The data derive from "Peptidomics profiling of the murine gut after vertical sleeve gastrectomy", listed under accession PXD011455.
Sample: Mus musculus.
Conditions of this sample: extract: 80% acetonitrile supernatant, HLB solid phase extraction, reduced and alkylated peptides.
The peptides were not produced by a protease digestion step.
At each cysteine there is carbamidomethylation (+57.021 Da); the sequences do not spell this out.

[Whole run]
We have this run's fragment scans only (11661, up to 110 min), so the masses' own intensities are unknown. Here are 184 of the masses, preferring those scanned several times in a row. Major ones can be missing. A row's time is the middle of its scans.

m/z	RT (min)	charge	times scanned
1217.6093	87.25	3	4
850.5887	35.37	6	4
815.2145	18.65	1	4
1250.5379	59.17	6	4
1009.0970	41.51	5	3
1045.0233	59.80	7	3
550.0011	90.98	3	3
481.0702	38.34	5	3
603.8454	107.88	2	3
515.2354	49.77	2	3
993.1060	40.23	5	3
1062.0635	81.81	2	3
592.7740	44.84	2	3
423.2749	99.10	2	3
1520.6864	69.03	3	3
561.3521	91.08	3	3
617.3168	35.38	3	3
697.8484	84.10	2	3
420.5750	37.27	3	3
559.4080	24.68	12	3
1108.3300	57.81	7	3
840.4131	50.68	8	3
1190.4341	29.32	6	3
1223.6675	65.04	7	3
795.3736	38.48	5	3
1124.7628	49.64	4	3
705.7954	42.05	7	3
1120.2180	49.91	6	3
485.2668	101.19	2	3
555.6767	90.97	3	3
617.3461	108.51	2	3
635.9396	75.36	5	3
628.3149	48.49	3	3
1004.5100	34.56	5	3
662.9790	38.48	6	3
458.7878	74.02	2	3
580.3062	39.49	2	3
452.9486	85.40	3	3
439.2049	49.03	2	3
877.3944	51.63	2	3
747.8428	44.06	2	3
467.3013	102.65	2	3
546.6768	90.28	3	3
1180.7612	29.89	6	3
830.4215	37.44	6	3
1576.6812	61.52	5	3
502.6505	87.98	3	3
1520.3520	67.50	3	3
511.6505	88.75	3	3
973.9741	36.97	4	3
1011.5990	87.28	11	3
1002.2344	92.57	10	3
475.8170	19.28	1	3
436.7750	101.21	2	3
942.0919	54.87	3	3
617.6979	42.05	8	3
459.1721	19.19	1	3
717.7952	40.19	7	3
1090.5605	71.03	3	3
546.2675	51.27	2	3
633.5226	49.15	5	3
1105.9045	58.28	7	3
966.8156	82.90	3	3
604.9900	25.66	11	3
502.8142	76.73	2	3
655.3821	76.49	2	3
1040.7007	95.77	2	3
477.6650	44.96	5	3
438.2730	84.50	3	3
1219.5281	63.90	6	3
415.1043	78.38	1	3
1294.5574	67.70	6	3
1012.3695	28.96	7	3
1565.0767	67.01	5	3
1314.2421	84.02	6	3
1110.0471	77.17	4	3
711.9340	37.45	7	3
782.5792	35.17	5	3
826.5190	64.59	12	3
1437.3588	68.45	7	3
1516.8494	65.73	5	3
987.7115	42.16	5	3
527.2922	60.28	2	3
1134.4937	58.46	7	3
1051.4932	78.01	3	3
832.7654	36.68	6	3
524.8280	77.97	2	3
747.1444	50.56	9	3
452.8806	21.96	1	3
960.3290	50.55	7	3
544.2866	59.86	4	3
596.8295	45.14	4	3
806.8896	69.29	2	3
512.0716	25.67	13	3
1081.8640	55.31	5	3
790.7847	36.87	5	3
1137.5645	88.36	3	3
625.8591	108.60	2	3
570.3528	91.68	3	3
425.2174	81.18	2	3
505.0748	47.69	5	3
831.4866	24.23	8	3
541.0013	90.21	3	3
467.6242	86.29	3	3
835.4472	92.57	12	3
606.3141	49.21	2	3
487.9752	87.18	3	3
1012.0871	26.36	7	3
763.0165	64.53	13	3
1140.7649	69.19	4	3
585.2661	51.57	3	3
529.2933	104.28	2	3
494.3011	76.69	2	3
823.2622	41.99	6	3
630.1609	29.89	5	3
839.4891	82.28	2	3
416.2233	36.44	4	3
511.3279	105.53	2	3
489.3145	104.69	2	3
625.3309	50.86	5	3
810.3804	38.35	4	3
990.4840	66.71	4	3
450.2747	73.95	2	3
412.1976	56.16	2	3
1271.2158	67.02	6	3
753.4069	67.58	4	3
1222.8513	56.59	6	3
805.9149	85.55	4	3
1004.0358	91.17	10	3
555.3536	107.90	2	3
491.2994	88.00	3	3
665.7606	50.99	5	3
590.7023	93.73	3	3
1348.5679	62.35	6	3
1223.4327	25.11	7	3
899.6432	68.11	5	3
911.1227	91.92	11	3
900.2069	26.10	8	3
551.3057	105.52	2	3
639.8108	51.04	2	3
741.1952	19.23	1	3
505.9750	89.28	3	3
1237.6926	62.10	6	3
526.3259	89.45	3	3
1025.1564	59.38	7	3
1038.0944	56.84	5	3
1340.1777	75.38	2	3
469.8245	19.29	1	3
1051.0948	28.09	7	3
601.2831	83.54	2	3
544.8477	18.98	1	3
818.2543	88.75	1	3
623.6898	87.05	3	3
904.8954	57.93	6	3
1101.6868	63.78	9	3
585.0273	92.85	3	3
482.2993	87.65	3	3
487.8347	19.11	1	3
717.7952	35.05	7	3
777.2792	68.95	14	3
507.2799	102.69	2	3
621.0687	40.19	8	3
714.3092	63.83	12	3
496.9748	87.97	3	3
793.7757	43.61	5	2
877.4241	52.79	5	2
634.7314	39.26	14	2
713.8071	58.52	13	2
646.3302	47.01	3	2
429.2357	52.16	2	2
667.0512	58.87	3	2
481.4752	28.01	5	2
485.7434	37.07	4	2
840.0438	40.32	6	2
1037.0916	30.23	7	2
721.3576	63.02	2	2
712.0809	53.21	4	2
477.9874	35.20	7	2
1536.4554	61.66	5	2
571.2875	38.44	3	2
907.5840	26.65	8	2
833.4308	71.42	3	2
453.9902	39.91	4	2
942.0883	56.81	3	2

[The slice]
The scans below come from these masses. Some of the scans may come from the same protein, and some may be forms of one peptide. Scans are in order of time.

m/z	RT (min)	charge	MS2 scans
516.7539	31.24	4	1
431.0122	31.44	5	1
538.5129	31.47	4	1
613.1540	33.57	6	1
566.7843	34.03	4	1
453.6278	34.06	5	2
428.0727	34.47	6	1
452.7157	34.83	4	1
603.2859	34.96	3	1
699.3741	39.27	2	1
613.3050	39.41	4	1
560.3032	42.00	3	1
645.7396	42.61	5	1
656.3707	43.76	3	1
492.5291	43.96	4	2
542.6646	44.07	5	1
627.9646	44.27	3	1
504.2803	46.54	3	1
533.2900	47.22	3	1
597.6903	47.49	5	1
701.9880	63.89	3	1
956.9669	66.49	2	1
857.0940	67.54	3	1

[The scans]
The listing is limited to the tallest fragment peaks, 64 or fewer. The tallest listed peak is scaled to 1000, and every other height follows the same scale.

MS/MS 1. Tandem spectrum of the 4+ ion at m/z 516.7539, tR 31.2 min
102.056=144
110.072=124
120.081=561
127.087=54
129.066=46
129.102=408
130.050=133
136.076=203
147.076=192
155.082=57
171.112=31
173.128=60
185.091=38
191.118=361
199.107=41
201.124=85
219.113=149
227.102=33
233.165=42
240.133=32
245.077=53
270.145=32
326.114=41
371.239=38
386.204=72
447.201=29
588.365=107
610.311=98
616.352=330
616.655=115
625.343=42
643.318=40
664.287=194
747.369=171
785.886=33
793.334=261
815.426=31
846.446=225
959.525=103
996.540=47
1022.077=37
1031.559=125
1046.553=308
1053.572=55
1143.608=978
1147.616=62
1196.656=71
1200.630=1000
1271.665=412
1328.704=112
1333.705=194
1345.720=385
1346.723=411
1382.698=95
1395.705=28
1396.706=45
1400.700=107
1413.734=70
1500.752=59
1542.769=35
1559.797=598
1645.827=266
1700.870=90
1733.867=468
Candidate: KQEYDEAGPSIVHRKCF
ID confidence: 99%
Next best: none close
Fragment ions: 326.114 y2+ | 610.311 y4+ | 747.369 y5+ | 846.446 y6+ | 959.525 y7+ | 1046.553 y8+ | 1143.608 y9+ | 1200.630 y10+ | 1271.665 y11+ | 1400.700 y12+ | 386.204 b3+ | 664.287 b5+ | 793.334 b6+ | 1382.698 y12-H2O+ | 240.133 b2-NH3+ | 120.081 b2-H2O++ | 185.091 b3-NH3++ | 127.087 int(GP-CO) | 129.066 int(AG) | 155.082 int(GP) | 173.128 int(SI-CO) | 201.124 int(SI) | 245.077 int(DE) | 102.056 Imm-E | 110.072 Imm-H | 136.076 Imm-Y

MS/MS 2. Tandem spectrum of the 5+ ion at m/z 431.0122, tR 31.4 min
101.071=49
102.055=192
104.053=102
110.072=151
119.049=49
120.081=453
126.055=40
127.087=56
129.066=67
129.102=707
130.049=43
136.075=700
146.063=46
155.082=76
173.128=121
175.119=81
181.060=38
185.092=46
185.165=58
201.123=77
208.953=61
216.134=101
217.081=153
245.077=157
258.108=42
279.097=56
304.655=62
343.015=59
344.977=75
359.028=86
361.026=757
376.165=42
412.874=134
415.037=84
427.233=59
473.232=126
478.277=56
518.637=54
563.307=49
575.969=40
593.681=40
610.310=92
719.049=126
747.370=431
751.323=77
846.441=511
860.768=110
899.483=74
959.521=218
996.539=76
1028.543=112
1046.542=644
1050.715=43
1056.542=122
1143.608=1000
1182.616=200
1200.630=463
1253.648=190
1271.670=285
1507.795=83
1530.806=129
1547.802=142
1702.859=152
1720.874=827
Relative to scan 1, the neutral mass is about 87.04 Da heavier. The peaks in common include scan 1's y4+, y5+, y6+, y7+, y8+, y9+, y10+ and y11+. Moved by the same mass: scan 1's b3+ to 473.232 (b4+ here), b5+ to 751.323 (b6+ here).
Candidate: SKQEYDEAGPSIVHRKCF
ID confidence: 98%
Next best: none close
Fragment ions: 610.310 y4+ | 747.370 y5+ | 846.441 y6+ | 959.521 y7+ | 1046.542 y8+ | 1143.608 y9+ | 1200.630 y10+ | 1271.670 y11+ | 216.134 b2+ | 473.232 b4+ | 751.323 b6+ | 376.165 b6++ | 1028.543 y8-H2O+ | 563.307 y9-H2O++ | 1182.616 y10-H2O+ | 1253.648 y11-H2O+ | 127.087 int(GP-CO) | 129.066 int(AG) | 155.082 int(GP) | 173.128 int(SI-CO) | 185.092 int(PS) | 201.123 int(SI) | 217.081 int(DE-CO) | 245.077 int(DE) | 258.108 int(QE) | 279.097 int(YD) | 101.071 Imm-Q | 102.055 Imm-E | 110.072 Imm-H | 120.081 Imm-F | 136.075 Imm-Y

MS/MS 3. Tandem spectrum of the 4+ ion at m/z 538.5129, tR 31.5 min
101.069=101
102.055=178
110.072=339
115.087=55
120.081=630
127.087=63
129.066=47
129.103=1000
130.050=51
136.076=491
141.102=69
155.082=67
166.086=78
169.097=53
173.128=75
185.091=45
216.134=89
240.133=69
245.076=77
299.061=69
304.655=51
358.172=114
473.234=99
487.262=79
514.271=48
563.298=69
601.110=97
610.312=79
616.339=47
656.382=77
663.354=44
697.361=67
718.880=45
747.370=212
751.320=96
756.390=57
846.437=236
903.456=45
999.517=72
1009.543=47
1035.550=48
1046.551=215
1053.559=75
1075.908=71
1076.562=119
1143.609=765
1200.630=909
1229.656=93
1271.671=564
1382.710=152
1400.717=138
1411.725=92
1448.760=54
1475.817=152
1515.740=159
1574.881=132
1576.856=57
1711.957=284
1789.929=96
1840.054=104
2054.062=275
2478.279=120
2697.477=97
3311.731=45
The same neutral mass as scan 2, at another charge and at about the same time. Shared peaks include scan 2's b6+, y4+, y5+, y6+, y8+, y9+, y10+ and y11+.
Candidate: SKQEYDEAGPSIVHRKCF
ID confidence: 98%
Next best: none close
Fragment ions: 166.086 y1+ | 610.312 y4+ | 747.370 y5+ | 846.437 y6+ | 1046.551 y8+ | 1143.609 y9+ | 1200.630 y10+ | 1271.671 y11+ | 1400.717 y12+ | 1515.740 y13+ | 216.134 b2+ | 473.234 b4+ | 751.320 b6+ | 563.298 y9-H2O++ | 1382.710 y12-H2O+ | 127.087 int(GP-CO) | 129.066 int(AG) | 155.082 int(GP) | 185.091 int(PS) | 245.076 int(DE) | 101.069 Imm-Q | 102.055 Imm-E | 110.072 Imm-H | 120.081 Imm-F | 136.076 Imm-Y

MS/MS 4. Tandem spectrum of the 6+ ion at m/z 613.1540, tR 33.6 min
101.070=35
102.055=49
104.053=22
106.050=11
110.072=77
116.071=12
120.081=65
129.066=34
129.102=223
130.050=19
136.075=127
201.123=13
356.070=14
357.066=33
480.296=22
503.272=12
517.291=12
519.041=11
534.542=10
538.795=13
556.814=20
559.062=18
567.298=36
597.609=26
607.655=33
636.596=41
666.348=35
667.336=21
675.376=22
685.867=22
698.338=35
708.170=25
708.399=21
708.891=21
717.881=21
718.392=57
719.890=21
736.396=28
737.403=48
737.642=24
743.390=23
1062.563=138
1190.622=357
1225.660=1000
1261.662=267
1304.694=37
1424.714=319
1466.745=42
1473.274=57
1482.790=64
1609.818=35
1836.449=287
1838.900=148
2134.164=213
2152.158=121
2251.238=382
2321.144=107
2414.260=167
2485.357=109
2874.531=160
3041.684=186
Candidate: not identified

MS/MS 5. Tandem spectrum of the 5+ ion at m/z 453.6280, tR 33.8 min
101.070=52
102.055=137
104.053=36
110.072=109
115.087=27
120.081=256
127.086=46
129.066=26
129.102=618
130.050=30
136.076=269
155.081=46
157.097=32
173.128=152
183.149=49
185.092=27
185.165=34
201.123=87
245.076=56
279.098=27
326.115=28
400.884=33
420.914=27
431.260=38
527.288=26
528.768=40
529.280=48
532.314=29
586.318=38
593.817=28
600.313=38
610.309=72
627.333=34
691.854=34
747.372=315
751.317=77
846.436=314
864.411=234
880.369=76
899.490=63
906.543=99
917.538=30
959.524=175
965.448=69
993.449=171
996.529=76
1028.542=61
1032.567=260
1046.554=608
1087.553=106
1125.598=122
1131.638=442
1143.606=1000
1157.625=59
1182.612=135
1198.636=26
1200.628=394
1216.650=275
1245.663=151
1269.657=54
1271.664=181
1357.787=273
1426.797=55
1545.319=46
Against scan 2, this peptide measures about 113.08 Da heavier. The peaks in common include that scan's y4+, y5+, y6+, y7+, y8+, y9+, y10+ and y11+. Shifted by that mass: that scan's b4+ to 586.318 (b5+ here), b6+ to 864.411 (b7+ here).
Candidate: ISKQEYDEAGPSIVHRKCF
ID confidence: 99%
Next best: none close
Fragment ions: 326.115 y2+ | 610.309 y4+ | 747.372 y5+ | 846.436 y6+ | 959.524 y7+ | 1046.554 y8+ | 1143.606 y9+ | 1200.628 y10+ | 400.884 y10+++ | 1271.664 y11+ | 201.123 b2+ | 586.318 b5+ | 864.411 b7+ | 993.449 b8+ | 1028.542 y8-H2O+ | 1125.598 y9-H2O+ | 1182.612 y10-H2O+ | 627.333 y11-H2O++ | 691.854 y12-H2O++ | 173.128 a2+ | 127.086 int(GP-CO) | 129.066 int(AG) | 155.081 int(GP) | 157.097 int(PS-CO) | 185.092 int(PS) | 245.076 int(DE) | 279.098 int(YD) | 101.070 Imm-Q | 102.055 Imm-E | 110.072 Imm-H | 120.081 Imm-F | 136.076 Imm-Y

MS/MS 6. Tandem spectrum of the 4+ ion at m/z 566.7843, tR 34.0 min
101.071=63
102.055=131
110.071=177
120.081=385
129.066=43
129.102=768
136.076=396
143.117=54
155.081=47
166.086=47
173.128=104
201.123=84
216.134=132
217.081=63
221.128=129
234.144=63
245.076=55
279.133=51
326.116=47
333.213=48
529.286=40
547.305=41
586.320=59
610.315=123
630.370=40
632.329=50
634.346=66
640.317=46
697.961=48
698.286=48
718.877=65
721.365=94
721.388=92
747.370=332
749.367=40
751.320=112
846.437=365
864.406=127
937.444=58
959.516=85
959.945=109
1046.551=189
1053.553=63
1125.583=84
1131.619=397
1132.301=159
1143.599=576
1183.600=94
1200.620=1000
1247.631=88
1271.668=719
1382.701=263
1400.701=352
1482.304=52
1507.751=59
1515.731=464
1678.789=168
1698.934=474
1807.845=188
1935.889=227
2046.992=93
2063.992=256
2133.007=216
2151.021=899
The same neutral mass as scan 5, in a different charge state and at about the same time. Shared peaks include scan 5's y4+, y5+, y6+, y7+, y8+, y9+, y10+ and y11+.
Candidate: ISKQEYDEAGPSIVHRKCF
ID confidence: 99%
Next best: none close
Fragment ions: 166.086 y1+ | 326.116 y2+ | 610.315 y4+ | 747.370 y5+ | 846.437 y6+ | 959.516 y7+ | 1046.551 y8+ | 1143.599 y9+ | 1200.620 y10+ | 1271.668 y11+ | 1400.701 y12+ | 1515.731 y13+ | 1678.789 y14+ | 1807.845 y15+ | 1935.889 y16+ | 2063.992 y17+ | 2151.021 y18+ | 201.123 b2+ | 586.320 b5+ | 864.406 b7+ | 1125.583 y9-H2O+ | 1183.600 y10-NH3+ | 1382.701 y12-H2O+ | 749.367 y13-H2O++ | 959.945 y16-NH3++ | 2133.007 y18-H2O+ | 173.128 a2+ | 129.066 int(AG) | 155.081 int(GP) | 216.134 int(SK) | 217.081 int(DE-CO) | 245.076 int(DE) | 101.071 Imm-Q | 102.055 Imm-E | 110.071 Imm-H | 120.081 Imm-F | 136.076 Imm-Y

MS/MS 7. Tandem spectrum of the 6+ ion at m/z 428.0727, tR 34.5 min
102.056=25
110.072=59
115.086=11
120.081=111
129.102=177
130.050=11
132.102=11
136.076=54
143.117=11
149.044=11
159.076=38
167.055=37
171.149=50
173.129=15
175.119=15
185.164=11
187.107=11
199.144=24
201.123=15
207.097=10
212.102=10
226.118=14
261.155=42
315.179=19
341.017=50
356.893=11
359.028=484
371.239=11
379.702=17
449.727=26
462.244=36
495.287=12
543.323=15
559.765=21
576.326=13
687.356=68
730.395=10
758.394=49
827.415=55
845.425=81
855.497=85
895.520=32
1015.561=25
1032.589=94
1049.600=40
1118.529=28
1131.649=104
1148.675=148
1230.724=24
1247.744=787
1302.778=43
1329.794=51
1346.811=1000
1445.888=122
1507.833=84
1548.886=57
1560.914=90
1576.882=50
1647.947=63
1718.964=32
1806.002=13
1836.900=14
Candidate: SARFPQASASDVVVVHGRRTPIGR
ID confidence: 99%
Next best: none close
Fragment ions: 175.119 y1+ | 543.323 y5+ | 1049.600 y9+ | 1148.675 y10+ | 1247.744 y11+ | 1346.811 y12+ | 1445.888 y13+ | 1560.914 y14+ | 1647.947 y15+ | 1718.964 y16+ | 1806.002 y17+ | 159.076 b2+ | 315.179 b3+ | 462.244 b4+ | 687.356 b6+ | 758.394 b7+ | 379.702 b7++ | 845.425 b8+ | 1118.529 b11+ | 559.765 b11++ | 895.520 y8-NH3+ | 1032.589 y9-NH3+ | 1131.649 y10-NH3+ | 1230.724 y11-NH3+ | 1329.794 y12-NH3+ | 827.415 b8-H2O+ | 449.727 b9-H2O++ | 730.395 a7+ | 171.149 int(VV-CO) | 199.144 int(VV) | 226.118 int(PQ) | 110.072 Imm-H | 120.081 Imm-F

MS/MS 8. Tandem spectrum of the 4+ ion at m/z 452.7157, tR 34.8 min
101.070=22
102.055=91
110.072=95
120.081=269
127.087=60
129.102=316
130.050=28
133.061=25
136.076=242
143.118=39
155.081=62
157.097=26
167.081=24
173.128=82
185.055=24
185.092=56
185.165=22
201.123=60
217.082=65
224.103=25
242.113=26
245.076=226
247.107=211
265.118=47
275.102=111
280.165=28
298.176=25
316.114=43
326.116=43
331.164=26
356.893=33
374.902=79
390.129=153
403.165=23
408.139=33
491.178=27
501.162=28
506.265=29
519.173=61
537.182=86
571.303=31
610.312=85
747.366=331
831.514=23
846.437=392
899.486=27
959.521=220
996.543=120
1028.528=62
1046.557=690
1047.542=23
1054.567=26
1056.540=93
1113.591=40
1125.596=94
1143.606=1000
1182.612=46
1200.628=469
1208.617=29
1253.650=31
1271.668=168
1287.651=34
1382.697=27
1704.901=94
Compared with scan 1, the neutral mass is about 256.15 Da lighter. Shared peaks include scan 1's y4+, y5+, y6+, y7+, y8+, y9+, y10+ and y11+. Shifted by that mass: scan 1's b5+ to 408.139 (b3+ here), b6+ to 537.182 (b4+ here).
Candidate: EYDEAGPSIVHRKCF
ID confidence: 99%
Next best: none close
Fragment ions: 326.116 y2+ | 610.312 y4+ | 747.366 y5+ | 846.437 y6+ | 959.521 y7+ | 1046.557 y8+ | 1143.606 y9+ | 1200.628 y10+ | 1271.668 y11+ | 408.139 b3+ | 537.182 b4+ | 1125.596 y9-H2O+ | 1182.612 y10-H2O+ | 1253.650 y11-H2O+ | 1382.697 y12-H2O+ | 275.102 b2-H2O+ | 390.129 b3-H2O+ | 519.173 b4-H2O+ | 102.055 a1+ | 265.118 a2+ | 127.087 int(GP-CO) | 155.081 int(GP) | 157.097 int(PS-CO) | 167.081 int(PS-H2O) | 173.128 int(SI-CO) | 185.092 int(PS) | 201.123 int(SI) | 217.082 int(DE-CO) | 224.103 int(GPS-H2O) | 242.113 int(GPS) | 245.076 int(DE) | 280.165 int(PSI-H2O) | 298.176 int(PSI) | 316.114 int(DEA) | 110.072 Imm-H | 120.081 Imm-F | 136.076 Imm-Y

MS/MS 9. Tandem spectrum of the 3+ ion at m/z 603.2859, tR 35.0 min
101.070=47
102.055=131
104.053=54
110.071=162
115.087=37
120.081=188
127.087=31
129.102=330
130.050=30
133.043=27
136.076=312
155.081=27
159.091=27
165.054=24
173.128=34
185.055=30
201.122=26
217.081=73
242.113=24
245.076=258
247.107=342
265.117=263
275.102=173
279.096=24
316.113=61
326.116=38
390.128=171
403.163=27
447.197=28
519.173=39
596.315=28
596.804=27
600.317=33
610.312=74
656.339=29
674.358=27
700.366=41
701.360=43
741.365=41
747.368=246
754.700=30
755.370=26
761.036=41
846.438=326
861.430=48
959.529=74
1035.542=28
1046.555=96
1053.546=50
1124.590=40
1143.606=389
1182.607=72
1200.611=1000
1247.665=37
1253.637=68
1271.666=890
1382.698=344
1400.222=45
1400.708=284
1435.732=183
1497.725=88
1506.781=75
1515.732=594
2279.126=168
Same neutral mass as scan 8, in a different charge state and at about the same time. The peaks in common include scan 8's y2+, y4+, y5+, y6+, y7+, y8+, y9+ and y11+.
Candidate: EYDEAGPSIVHRKCF
ID confidence: 99%
Next best: none close
Fragment ions: 326.116 y2+ | 610.312 y4+ | 747.368 y5+ | 846.438 y6+ | 959.529 y7+ | 1046.555 y8+ | 1143.606 y9+ | 1271.666 y11+ | 1400.708 y12+ | 1515.732 y13+ | 1182.607 y10-H2O+ | 1382.698 y12-H2O+ | 1497.725 y13-H2O+ | 275.102 b2-H2O+ | 390.128 b3-H2O+ | 519.173 b4-H2O+ | 102.055 a1+ | 265.117 a2+ | 127.087 int(GP-CO) | 155.081 int(GP) | 173.128 int(SI-CO) | 201.122 int(SI) | 217.081 int(DE-CO) | 242.113 int(GPS) | 245.076 int(DE) | 279.096 int(YD) | 316.113 int(DEA) | 110.071 Imm-H | 120.081 Imm-F | 133.043 Imm-C(cam) | 136.076 Imm-Y

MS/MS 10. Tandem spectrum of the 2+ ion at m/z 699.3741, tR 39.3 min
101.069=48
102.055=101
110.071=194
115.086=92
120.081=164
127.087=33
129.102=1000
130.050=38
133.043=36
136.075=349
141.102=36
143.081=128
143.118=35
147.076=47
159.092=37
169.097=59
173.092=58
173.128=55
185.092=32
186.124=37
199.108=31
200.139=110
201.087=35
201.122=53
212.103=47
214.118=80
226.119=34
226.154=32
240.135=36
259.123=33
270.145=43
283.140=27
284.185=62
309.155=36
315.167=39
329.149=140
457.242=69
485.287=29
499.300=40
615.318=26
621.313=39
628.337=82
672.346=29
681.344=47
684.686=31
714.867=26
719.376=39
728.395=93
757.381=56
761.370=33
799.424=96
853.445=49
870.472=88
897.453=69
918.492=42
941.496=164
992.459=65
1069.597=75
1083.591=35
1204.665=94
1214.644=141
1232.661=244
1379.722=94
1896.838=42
Candidate: AAATGKQELAKYF
ID confidence: 99%
Next best: none close
Fragment ions: 329.149 y2+ | 457.242 y3+ | 1083.591 y9+ | 143.081 b2+ | 214.118 b3+ | 315.167 b4+ | 628.337 b7+ | 757.381 b8+ | 870.472 b9+ | 941.496 b10+ | 1069.597 b11+ | 1232.661 b12+ | 853.445 b9-NH3+ | 1214.644 b12-H2O+ | 115.086 a2+ | 186.124 a3+ | 1204.665 a12+ | 102.055 Imm-E | 120.081 Imm-F | 136.075 Imm-Y

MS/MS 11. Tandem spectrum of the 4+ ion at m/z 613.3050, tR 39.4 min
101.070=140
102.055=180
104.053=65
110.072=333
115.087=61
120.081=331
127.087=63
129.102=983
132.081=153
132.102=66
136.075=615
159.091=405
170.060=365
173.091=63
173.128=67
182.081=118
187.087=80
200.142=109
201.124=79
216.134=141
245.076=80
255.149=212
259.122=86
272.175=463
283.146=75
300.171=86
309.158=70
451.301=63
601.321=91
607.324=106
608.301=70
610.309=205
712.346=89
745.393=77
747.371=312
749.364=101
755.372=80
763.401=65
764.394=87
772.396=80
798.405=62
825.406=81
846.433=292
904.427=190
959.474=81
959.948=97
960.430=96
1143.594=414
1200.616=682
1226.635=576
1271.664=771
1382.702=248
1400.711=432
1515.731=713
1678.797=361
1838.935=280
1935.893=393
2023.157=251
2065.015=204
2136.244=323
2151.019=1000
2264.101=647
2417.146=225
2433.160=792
Relative to scan 6, this peptide measures about 186.08 Da heavier. The peaks in common include scan 6's y9+, y10+, y11+, y12+, y13+, y14+, y16+ and y18+. Shifted by that mass: that scan's b5+ to 772.396 (b6+ here).
Candidate: WISKQEYDEAGPSIVHRKCF
ID confidence: 99%
Next best: none close
Fragment ions: 610.309 y4+ | 747.371 y5+ | 846.433 y6+ | 1143.594 y9+ | 1200.616 y10+ | 1271.664 y11+ | 1400.711 y12+ | 1515.731 y13+ | 1678.797 y14+ | 904.427 y15++ | 1935.893 y16+ | 2151.019 y18+ | 2264.101 y19+ | 755.372 y19+++ | 300.171 b2+ | 772.396 b6+ | 1382.702 y12-H2O+ | 749.364 y13-H2O++ | 959.948 y16-NH3++ | 272.175 a2+ | 173.128 int(IS-CO) | 201.124 int(IS) | 216.134 int(SK) | 245.076 int(DE) | 101.070 Imm-Q | 102.055 Imm-E | 110.072 Imm-H | 120.081 Imm-F | 136.075 Imm-Y | 159.091 Imm-W

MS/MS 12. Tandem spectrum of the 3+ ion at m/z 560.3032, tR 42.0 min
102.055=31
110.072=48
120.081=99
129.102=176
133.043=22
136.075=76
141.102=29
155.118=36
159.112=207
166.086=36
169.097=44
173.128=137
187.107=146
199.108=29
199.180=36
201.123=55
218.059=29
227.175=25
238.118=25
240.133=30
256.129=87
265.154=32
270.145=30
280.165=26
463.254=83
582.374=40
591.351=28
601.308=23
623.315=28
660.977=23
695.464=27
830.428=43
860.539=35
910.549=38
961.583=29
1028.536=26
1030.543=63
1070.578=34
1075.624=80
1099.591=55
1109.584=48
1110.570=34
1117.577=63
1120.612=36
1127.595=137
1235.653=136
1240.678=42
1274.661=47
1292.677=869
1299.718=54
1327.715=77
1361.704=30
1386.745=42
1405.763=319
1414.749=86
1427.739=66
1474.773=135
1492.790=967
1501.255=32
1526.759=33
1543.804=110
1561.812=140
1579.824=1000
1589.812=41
Candidate: VSSLGCNTLRKPTVF
ID confidence: 99%
Next best: none close
Fragment ions: 166.086 y1+ | 265.154 y2+ | 463.254 y4+ | 591.351 y5+ | 860.539 y7+ | 961.583 y8+ | 1075.624 y9+ | 1235.653 y10+ | 1292.677 y11+ | 1405.763 y12+ | 1492.790 y13+ | 1579.824 y14+ | 187.107 b2+ | 1414.749 b13+ | 1274.661 y11-H2O+ | 1474.773 y13-H2O+ | 1561.812 y14-H2O+ | 169.097 b2-H2O+ | 256.129 b3-H2O+ | 159.112 a2+ | 1386.745 a13+ | 173.128 int(SL-CO) | 199.108 int(PT) | 201.123 int(SL) | 218.059 int(GC) | 120.081 Imm-F | 133.043 Imm-C(cam)

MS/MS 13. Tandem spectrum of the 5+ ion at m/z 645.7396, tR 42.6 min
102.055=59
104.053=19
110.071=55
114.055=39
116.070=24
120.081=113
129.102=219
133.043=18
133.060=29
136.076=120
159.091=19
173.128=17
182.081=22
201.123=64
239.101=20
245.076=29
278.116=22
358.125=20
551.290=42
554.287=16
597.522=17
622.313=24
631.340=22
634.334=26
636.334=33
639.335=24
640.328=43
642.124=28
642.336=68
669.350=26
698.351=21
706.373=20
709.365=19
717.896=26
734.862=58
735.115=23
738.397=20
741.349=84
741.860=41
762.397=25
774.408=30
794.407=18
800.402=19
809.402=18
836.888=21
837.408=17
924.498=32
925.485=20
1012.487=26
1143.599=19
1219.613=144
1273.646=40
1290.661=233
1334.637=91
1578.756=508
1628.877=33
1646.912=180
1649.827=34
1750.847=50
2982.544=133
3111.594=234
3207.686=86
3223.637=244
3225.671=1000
Candidate: no reliable match

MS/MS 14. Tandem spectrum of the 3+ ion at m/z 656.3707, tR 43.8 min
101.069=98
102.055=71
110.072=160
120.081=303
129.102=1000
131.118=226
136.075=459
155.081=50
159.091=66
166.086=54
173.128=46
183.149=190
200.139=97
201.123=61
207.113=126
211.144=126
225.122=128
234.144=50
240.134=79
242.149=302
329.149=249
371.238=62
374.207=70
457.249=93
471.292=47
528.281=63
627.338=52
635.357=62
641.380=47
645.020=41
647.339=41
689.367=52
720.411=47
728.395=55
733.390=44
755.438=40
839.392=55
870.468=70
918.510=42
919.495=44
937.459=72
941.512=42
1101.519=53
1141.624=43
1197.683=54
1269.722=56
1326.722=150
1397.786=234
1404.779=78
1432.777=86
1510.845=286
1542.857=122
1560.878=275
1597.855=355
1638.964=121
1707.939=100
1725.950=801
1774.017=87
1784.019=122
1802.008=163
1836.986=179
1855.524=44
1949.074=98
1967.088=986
Compared with scan 10, the neutral mass is about 569.36 Da heavier. Recurring here: scan 10's y2+ and y3+. Shifted by that mass: that scan's b7+ to 1197.683 (b12+ here), b8+ to 1326.722 (b13+ here), b10+ to 1510.845 (b15+ here), b11+ to 1638.964 (b16+ here), b12+ to 1802.008 (b17+ here).
Candidate: LQKSLAAATGKQELAKYF
ID confidence: 90%
Next best: none close
Fragment ions: 166.086 y1+ | 329.149 y2+ | 457.249 y3+ | 528.281 y4+ | 1597.855 y15+ | 1725.950 y16+ | 242.149 b2+ | 1197.683 b12+ | 1326.722 b13+ | 720.411 b14++ | 1510.845 b15+ | 1638.964 b16+ | 1802.008 b17+ | 1707.939 y16-H2O+ | 1836.986 y17-NH3+ | 918.510 y17-H2O++ | 225.122 b2-NH3+ | 1784.019 b17-H2O+ | 1774.017 a17+ | 1967.088 p+ | 173.128 int(SL-CO) | 200.139 int(AK) | 201.123 int(SL) | 101.069 Imm-Q | 102.055 Imm-E | 120.081 Imm-F | 136.075 Imm-Y

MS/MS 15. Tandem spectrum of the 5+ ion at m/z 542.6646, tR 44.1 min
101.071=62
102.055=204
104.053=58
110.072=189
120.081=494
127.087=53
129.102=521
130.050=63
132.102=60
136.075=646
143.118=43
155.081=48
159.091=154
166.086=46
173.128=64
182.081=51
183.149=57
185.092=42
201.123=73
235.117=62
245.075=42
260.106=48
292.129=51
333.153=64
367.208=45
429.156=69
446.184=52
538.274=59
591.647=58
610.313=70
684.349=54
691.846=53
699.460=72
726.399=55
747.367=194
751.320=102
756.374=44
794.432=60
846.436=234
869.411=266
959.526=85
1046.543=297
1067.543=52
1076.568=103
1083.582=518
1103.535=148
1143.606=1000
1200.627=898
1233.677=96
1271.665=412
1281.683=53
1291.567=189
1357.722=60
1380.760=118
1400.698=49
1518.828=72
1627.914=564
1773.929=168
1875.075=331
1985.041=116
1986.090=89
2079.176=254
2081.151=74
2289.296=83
Compared with scan 11, this peptide measures about 259.10 Da heavier. Shared peaks include scan 11's y4+, y5+, y6+, y9+, y10+, y11+ and y12+.
Candidate: QMWISKQEYDEAGPSIVHRKCF
ID confidence: 99%
Next best: none close
Fragment ions: 166.086 y1+ | 610.313 y4+ | 747.367 y5+ | 846.436 y6+ | 959.526 y7+ | 1046.543 y8+ | 1143.606 y9+ | 1200.627 y10+ | 1271.665 y11+ | 1400.698 y12+ | 260.106 b2+ | 446.184 b3+ | 691.846 y12-H2O++ | 429.156 b3-NH3+ | 1291.567 b10-H2O+ | 101.071 a1+ | 127.087 int(GP-CO) | 155.081 int(GP) | 173.128 int(IS-CO) | 185.092 int(PS) | 201.123 int(IS) | 245.075 int(DE) | 102.055 Imm-E | 104.053 Imm-M | 110.072 Imm-H | 120.081 Imm-F | 136.075 Imm-Y | 159.091 Imm-W

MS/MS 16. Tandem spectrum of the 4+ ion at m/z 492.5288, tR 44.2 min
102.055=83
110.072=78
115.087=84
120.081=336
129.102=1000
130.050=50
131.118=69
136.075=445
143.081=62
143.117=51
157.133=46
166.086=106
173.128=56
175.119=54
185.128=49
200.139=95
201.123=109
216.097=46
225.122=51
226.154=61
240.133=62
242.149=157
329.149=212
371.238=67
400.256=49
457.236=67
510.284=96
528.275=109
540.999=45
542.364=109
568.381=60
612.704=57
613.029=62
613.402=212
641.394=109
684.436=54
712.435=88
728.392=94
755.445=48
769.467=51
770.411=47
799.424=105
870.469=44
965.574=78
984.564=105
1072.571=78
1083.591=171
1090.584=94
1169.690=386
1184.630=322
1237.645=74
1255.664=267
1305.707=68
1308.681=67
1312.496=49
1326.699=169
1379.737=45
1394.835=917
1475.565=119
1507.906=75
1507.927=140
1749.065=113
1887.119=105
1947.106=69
The same neutral mass as scan 14, at another charge and at about the same time. The peaks in common include that scan's b2+, y1+, y2+ and y4+.
Candidate: LQKSLAAATGKQELAKYF
ID confidence: 99%
Next best: none close
Fragment ions: 166.086 y1+ | 329.149 y2+ | 457.236 y3+ | 528.275 y4+ | 770.411 y6+ | 1083.591 y9+ | 1184.630 y10+ | 1255.664 y11+ | 1326.699 y12+ | 799.424 y15++ | 242.149 b2+ | 641.394 b6+ | 712.435 b7+ | 1237.645 y11-H2O+ | 1308.681 y12-H2O+ | 1379.737 y13-H2O+ | 225.122 b2-NH3+ | 613.402 a6+ | 684.436 a7+ | 400.256 int(KSLA) | 102.055 Imm-E | 120.081 Imm-F | 136.075 Imm-Y

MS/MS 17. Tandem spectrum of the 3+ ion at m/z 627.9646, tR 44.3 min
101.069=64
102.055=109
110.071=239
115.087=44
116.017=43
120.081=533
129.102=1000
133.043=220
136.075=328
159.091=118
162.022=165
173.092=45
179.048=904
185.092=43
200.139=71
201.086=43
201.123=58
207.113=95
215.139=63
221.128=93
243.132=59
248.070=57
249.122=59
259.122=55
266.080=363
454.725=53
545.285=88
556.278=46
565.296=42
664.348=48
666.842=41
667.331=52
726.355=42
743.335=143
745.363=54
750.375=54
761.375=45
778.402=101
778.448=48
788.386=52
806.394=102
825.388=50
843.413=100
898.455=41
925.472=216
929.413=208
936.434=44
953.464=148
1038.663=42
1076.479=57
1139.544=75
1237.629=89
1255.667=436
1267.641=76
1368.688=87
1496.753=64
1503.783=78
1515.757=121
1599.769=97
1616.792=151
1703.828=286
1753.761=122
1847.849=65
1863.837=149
Candidate: KAGCKNFFWKTFTSC
ID confidence: 99%
Next best: none close
Fragment ions: 179.048 y1+ | 266.080 y2+ | 743.335 y6+ | 929.413 y7+ | 1076.479 y8+ | 1753.761 y14+ | 200.139 b2+ | 545.285 b5+ | 806.394 b7+ | 953.464 b8+ | 1139.544 b9+ | 1267.641 b10+ | 1368.688 b11+ | 1515.757 b12+ | 1616.792 b13+ | 1703.828 b14+ | 248.070 y2-H2O+ | 120.081 b3-H2O++ | 788.386 b7-H2O+ | 936.434 b8-NH3+ | 1599.769 b13-NH3+ | 843.413 b14-H2O++ | 778.402 a7+ | 925.472 a8+ | 221.128 int(TF-CO) | 249.122 int(TF) | 133.043 Imm-C(cam) | 159.091 Imm-W

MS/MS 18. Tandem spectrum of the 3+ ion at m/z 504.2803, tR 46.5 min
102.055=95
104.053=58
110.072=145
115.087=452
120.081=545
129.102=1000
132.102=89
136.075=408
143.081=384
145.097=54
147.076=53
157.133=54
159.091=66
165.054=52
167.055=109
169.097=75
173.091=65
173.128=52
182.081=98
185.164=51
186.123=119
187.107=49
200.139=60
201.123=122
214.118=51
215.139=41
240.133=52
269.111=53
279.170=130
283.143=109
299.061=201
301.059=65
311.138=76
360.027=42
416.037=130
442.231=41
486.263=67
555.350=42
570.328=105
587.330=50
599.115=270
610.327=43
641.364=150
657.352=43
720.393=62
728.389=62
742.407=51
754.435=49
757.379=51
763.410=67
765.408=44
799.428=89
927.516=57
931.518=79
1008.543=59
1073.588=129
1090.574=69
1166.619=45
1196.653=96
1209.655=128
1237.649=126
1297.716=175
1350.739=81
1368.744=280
Compared with scan 10, this peptide measures about 113.09 Da heavier. The peaks in common include that scan's b2+, b3+ and b8+. Moved by the same mass: that scan's y2+ to 442.231 (y3+ here), y3+ to 570.328 (y4+ here), y9+ to 1196.653 (y10+ here).
Candidate: AAATGKQELAKYFL
ID confidence: 99%
Next best: none close
Fragment ions: 132.102 y1+ | 279.170 y2+ | 442.231 y3+ | 570.328 y4+ | 641.364 y5+ | 754.435 y6+ | 1196.653 y10+ | 1297.716 y11+ | 1368.744 y12+ | 720.393 y13++ | 143.081 b2+ | 214.118 b3+ | 757.379 b8+ | 1350.739 y12-H2O+ | 610.327 b7-H2O+ | 115.087 a2+ | 186.123 a3+ | 145.097 int(AT-CO) | 173.091 int(AT) | 200.139 int(AK) | 283.143 int(YF-CO) | 311.138 int(YF) | 102.055 Imm-E | 120.081 Imm-F | 136.075 Imm-Y

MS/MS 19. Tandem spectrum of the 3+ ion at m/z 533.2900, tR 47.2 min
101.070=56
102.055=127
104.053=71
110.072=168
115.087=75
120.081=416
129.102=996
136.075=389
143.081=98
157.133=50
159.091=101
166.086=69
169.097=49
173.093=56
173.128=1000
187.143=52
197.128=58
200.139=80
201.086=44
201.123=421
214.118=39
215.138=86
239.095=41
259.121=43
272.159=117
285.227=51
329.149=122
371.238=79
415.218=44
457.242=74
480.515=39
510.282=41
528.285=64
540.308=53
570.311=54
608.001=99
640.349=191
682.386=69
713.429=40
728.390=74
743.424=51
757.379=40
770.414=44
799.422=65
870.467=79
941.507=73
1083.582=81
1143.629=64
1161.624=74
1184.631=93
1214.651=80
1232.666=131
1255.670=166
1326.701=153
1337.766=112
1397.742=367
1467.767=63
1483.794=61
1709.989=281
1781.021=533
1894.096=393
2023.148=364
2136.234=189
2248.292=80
Against scan 10, the neutral mass is about 200.11 Da heavier. Shared peaks include that scan's y2+, y3+ and y9+.
Candidate: SLAAATGKQELAKYF
ID confidence: 99%
Next best: none close
Fragment ions: 166.086 y1+ | 329.149 y2+ | 457.242 y3+ | 528.285 y4+ | 770.414 y6+ | 1083.582 y9+ | 1184.631 y10+ | 1255.670 y11+ | 1326.701 y12+ | 1397.742 y13+ | 201.123 b2+ | 272.159 b3+ | 682.386 b8-H2O+ | 173.128 a2+ | 214.118 int(AAA) | 101.070 Imm-Q | 102.055 Imm-E | 120.081 Imm-F | 136.075 Imm-Y

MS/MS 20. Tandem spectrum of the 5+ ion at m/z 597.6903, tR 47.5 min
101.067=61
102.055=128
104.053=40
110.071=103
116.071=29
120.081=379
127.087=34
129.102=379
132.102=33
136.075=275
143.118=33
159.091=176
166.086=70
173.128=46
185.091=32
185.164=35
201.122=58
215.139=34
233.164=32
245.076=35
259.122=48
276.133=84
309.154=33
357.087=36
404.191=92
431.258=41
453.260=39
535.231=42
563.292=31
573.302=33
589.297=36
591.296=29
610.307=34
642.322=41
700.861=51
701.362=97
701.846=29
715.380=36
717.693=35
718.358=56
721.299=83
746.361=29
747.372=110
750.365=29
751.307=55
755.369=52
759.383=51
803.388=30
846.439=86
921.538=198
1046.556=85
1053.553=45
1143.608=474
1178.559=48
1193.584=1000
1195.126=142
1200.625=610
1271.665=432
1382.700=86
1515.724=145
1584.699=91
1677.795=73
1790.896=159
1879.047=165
Compared with scan 15, the neutral mass is about 275.13 Da heavier. The peaks in common include that scan's y1+, y4+, y5+, y6+, y8+, y9+, y10+ and y11+. Shifted by that mass: that scan's b2+ to 535.231 (b4+ here), b3+ to 721.299 (b5+ here).
Candidate: FQQMWISKQEYDEAGPSIVHRKCF
ID confidence: 99%
Next best: none close
Fragment ions: 166.086 y1+ | 610.307 y4+ | 747.372 y5+ | 846.439 y6+ | 1046.556 y8+ | 1143.608 y9+ | 1200.625 y10+ | 1271.665 y11+ | 700.861 y12++ | 1515.724 y13+ | 717.693 y18+++ | 755.369 y19+++ | 276.133 b2+ | 404.191 b3+ | 535.231 b4+ | 721.299 b5+ | 589.297 b9++ | 1584.699 b12+ | 563.292 y9-H2O++ | 1382.700 y12-H2O+ | 173.128 int(IS-CO) | 185.091 int(PS) | 201.122 int(IS) | 245.076 int(DE) | 102.055 Imm-E | 104.053 Imm-M | 110.071 Imm-H | 120.081 Imm-F | 136.075 Imm-Y | 159.091 Imm-W

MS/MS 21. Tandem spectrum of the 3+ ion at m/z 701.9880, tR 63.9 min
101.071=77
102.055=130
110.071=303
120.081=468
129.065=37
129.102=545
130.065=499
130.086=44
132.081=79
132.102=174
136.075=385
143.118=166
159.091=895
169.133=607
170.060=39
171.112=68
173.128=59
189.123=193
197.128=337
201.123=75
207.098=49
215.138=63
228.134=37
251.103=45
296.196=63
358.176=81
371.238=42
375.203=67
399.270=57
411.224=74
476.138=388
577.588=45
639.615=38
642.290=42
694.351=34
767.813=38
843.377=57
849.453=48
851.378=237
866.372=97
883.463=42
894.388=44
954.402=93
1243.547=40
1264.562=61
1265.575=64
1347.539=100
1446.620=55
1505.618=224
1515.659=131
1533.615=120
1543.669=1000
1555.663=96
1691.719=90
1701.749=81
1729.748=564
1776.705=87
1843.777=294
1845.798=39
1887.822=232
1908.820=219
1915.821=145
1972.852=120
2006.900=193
Candidate: PVVDYEHCSRWNWWGL
ID confidence: 99%
Next best: none close
Fragment ions: 132.102 y1+ | 189.123 y2+ | 375.203 y3+ | 1264.562 y9+ | 2006.900 y15+ | 197.128 b2+ | 296.196 b3+ | 411.224 b4+ | 1243.547 b10+ | 1543.669 b12+ | 1729.748 b13+ | 1915.821 b14+ | 1972.852 b15+ | 171.112 y2-H2O+ | 169.133 a2+ | 1701.749 a13+ | 1887.822 a14+ | 102.055 Imm-E | 110.071 Imm-H | 136.075 Imm-Y | 159.091 Imm-W | 1265.575 y9+ isotope

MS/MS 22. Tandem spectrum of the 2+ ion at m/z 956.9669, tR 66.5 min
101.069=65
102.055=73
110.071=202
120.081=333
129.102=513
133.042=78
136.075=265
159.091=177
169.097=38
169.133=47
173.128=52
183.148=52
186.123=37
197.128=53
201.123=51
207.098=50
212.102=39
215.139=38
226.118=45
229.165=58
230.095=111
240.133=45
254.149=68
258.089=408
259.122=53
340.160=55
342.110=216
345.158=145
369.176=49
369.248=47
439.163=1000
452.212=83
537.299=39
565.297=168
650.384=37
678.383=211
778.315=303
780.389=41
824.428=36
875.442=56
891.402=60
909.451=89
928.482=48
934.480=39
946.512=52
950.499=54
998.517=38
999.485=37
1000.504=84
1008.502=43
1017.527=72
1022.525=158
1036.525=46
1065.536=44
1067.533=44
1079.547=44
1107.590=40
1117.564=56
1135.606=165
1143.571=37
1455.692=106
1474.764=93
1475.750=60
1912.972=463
Candidate: LACLPPAGEILPNGAPCY
ID confidence: 90%
Next best: none close
Fragment ions: 342.110 y2+ | 439.163 y3+ | 778.315 y7+ | 891.402 y8+ | 1455.692 y14+ | 345.158 b3+ | 909.451 b9+ | 1022.525 b10+ | 1135.606 b11+ | 1474.764 b15+ | 226.118 int(PAG) | 340.160 int(PNGA) | 452.212 int(PPAGE) | 565.297 int(PPAGEI) | 102.055 Imm-E | 133.042 Imm-C(cam) | 136.075 Imm-Y

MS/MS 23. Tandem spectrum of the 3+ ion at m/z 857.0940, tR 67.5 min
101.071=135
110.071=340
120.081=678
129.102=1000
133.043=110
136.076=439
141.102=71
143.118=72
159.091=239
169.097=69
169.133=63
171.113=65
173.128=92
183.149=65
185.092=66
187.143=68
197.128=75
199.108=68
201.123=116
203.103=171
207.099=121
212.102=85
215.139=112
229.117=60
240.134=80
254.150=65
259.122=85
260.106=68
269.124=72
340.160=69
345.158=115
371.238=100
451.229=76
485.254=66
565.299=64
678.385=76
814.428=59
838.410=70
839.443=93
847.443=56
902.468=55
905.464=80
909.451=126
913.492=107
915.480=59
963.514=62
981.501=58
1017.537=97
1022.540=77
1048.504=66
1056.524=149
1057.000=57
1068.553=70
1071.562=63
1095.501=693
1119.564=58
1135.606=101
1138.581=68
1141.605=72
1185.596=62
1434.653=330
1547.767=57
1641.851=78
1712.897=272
Against scan 22, the neutral mass is about 656.34 Da heavier. Shared peaks include that scan's b3+, b9+, b10+ and b11+. Shifted by that mass: scan 22's y3+ to 1095.501 (y9+ here), y7+ to 1434.653 (y13+ here), y8+ to 1547.767 (y14+ here).
Candidate: LACLPPAGEILPNGAPCYISGWGR
ID confidence: 90%
Next best: none close
Fragment ions: 838.410 y7+ | 1095.501 y9+ | 1434.653 y13+ | 1547.767 y14+ | 1056.524 y20++ | 345.158 b3+ | 909.451 b9+ | 1022.540 b10+ | 1135.606 b11+ | 269.124 int(PNG) | 340.160 int(PNGA) | 565.299 int(PPAGEI) | 133.043 Imm-C(cam) | 136.076 Imm-Y | 159.091 Imm-W

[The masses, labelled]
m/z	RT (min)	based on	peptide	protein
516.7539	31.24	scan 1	KQEYDEAGPSIVHRKCF	Acta2 (or a close relative)
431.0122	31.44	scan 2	SKQEYDEAGPSIVHRKCF	Acta2 (or a close relative)
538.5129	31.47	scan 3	SKQEYDEAGPSIVHRKCF	Acta2 (or a close relative)
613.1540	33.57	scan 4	unknown	-
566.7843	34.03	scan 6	ISKQEYDEAGPSIVHRKCF	Acta2 (or a close relative)
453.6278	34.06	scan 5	ISKQEYDEAGPSIVHRKCF	Acta2 (or a close relative)
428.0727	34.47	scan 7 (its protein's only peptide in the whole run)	SARFPQASASDVVVVHGRRTPIGR	Acaa1a (rests on one peptide)
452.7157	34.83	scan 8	EYDEAGPSIVHRKCF	Acta2 (or a close relative)
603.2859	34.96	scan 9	EYDEAGPSIVHRKCF	Acta2 (or a close relative)
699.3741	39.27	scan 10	AAATGKQELAKYF	Sst
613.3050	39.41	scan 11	WISKQEYDEAGPSIVHRKCF	Acta2 (or a close relative)
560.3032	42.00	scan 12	VSSLGCNTLRKPTVF	Cela3b
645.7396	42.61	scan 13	unknown	-
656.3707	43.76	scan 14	LQKSLAAATGKQELAKYF	Sst
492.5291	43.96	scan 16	LQKSLAAATGKQELAKYF	Sst
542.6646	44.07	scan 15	QMWISKQEYDEAGPSIVHRKCF	Acta2 (or a close relative)
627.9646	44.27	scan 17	KAGCKNFFWKTFTSC	Sst
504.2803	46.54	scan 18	AAATGKQELAKYFL	Sst
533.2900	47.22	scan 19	SLAAATGKQELAKYF	Sst
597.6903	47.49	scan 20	FQQMWISKQEYDEAGPSIVHRKCF	Acta2 (or a close relative)
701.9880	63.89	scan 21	PVVDYEHCSRWNWWGL	Cela3b
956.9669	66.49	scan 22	LACLPPAGEILPNGAPCY	Cela3b
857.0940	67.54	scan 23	LACLPPAGEILPNGAPCYISGWGR	Cela3b

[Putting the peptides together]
- Scans 1, 2, 3, 5, 6, 8, 9, 11, 15 and 20: 7 peptides of Actin, aortic smooth muscle (Acta2, P62737). These scans cover residues 354-377 of its 377 residues. Each could also come from a close relative.
- Scans 10, 14, 16, 17, 18 and 19: 5 peptides of Somatostatin (Sst, P60041). These scans cover residues 35-53 and 102-116 of its 116 residues.
- Scans 12, 21, 22 and 23: 4 peptides of Chymotrypsin-like elastase family member 3B (Cela3b, Q9CQ52). These scans cover residues 140-163, 180-195 and 238-252 of its 269 residues.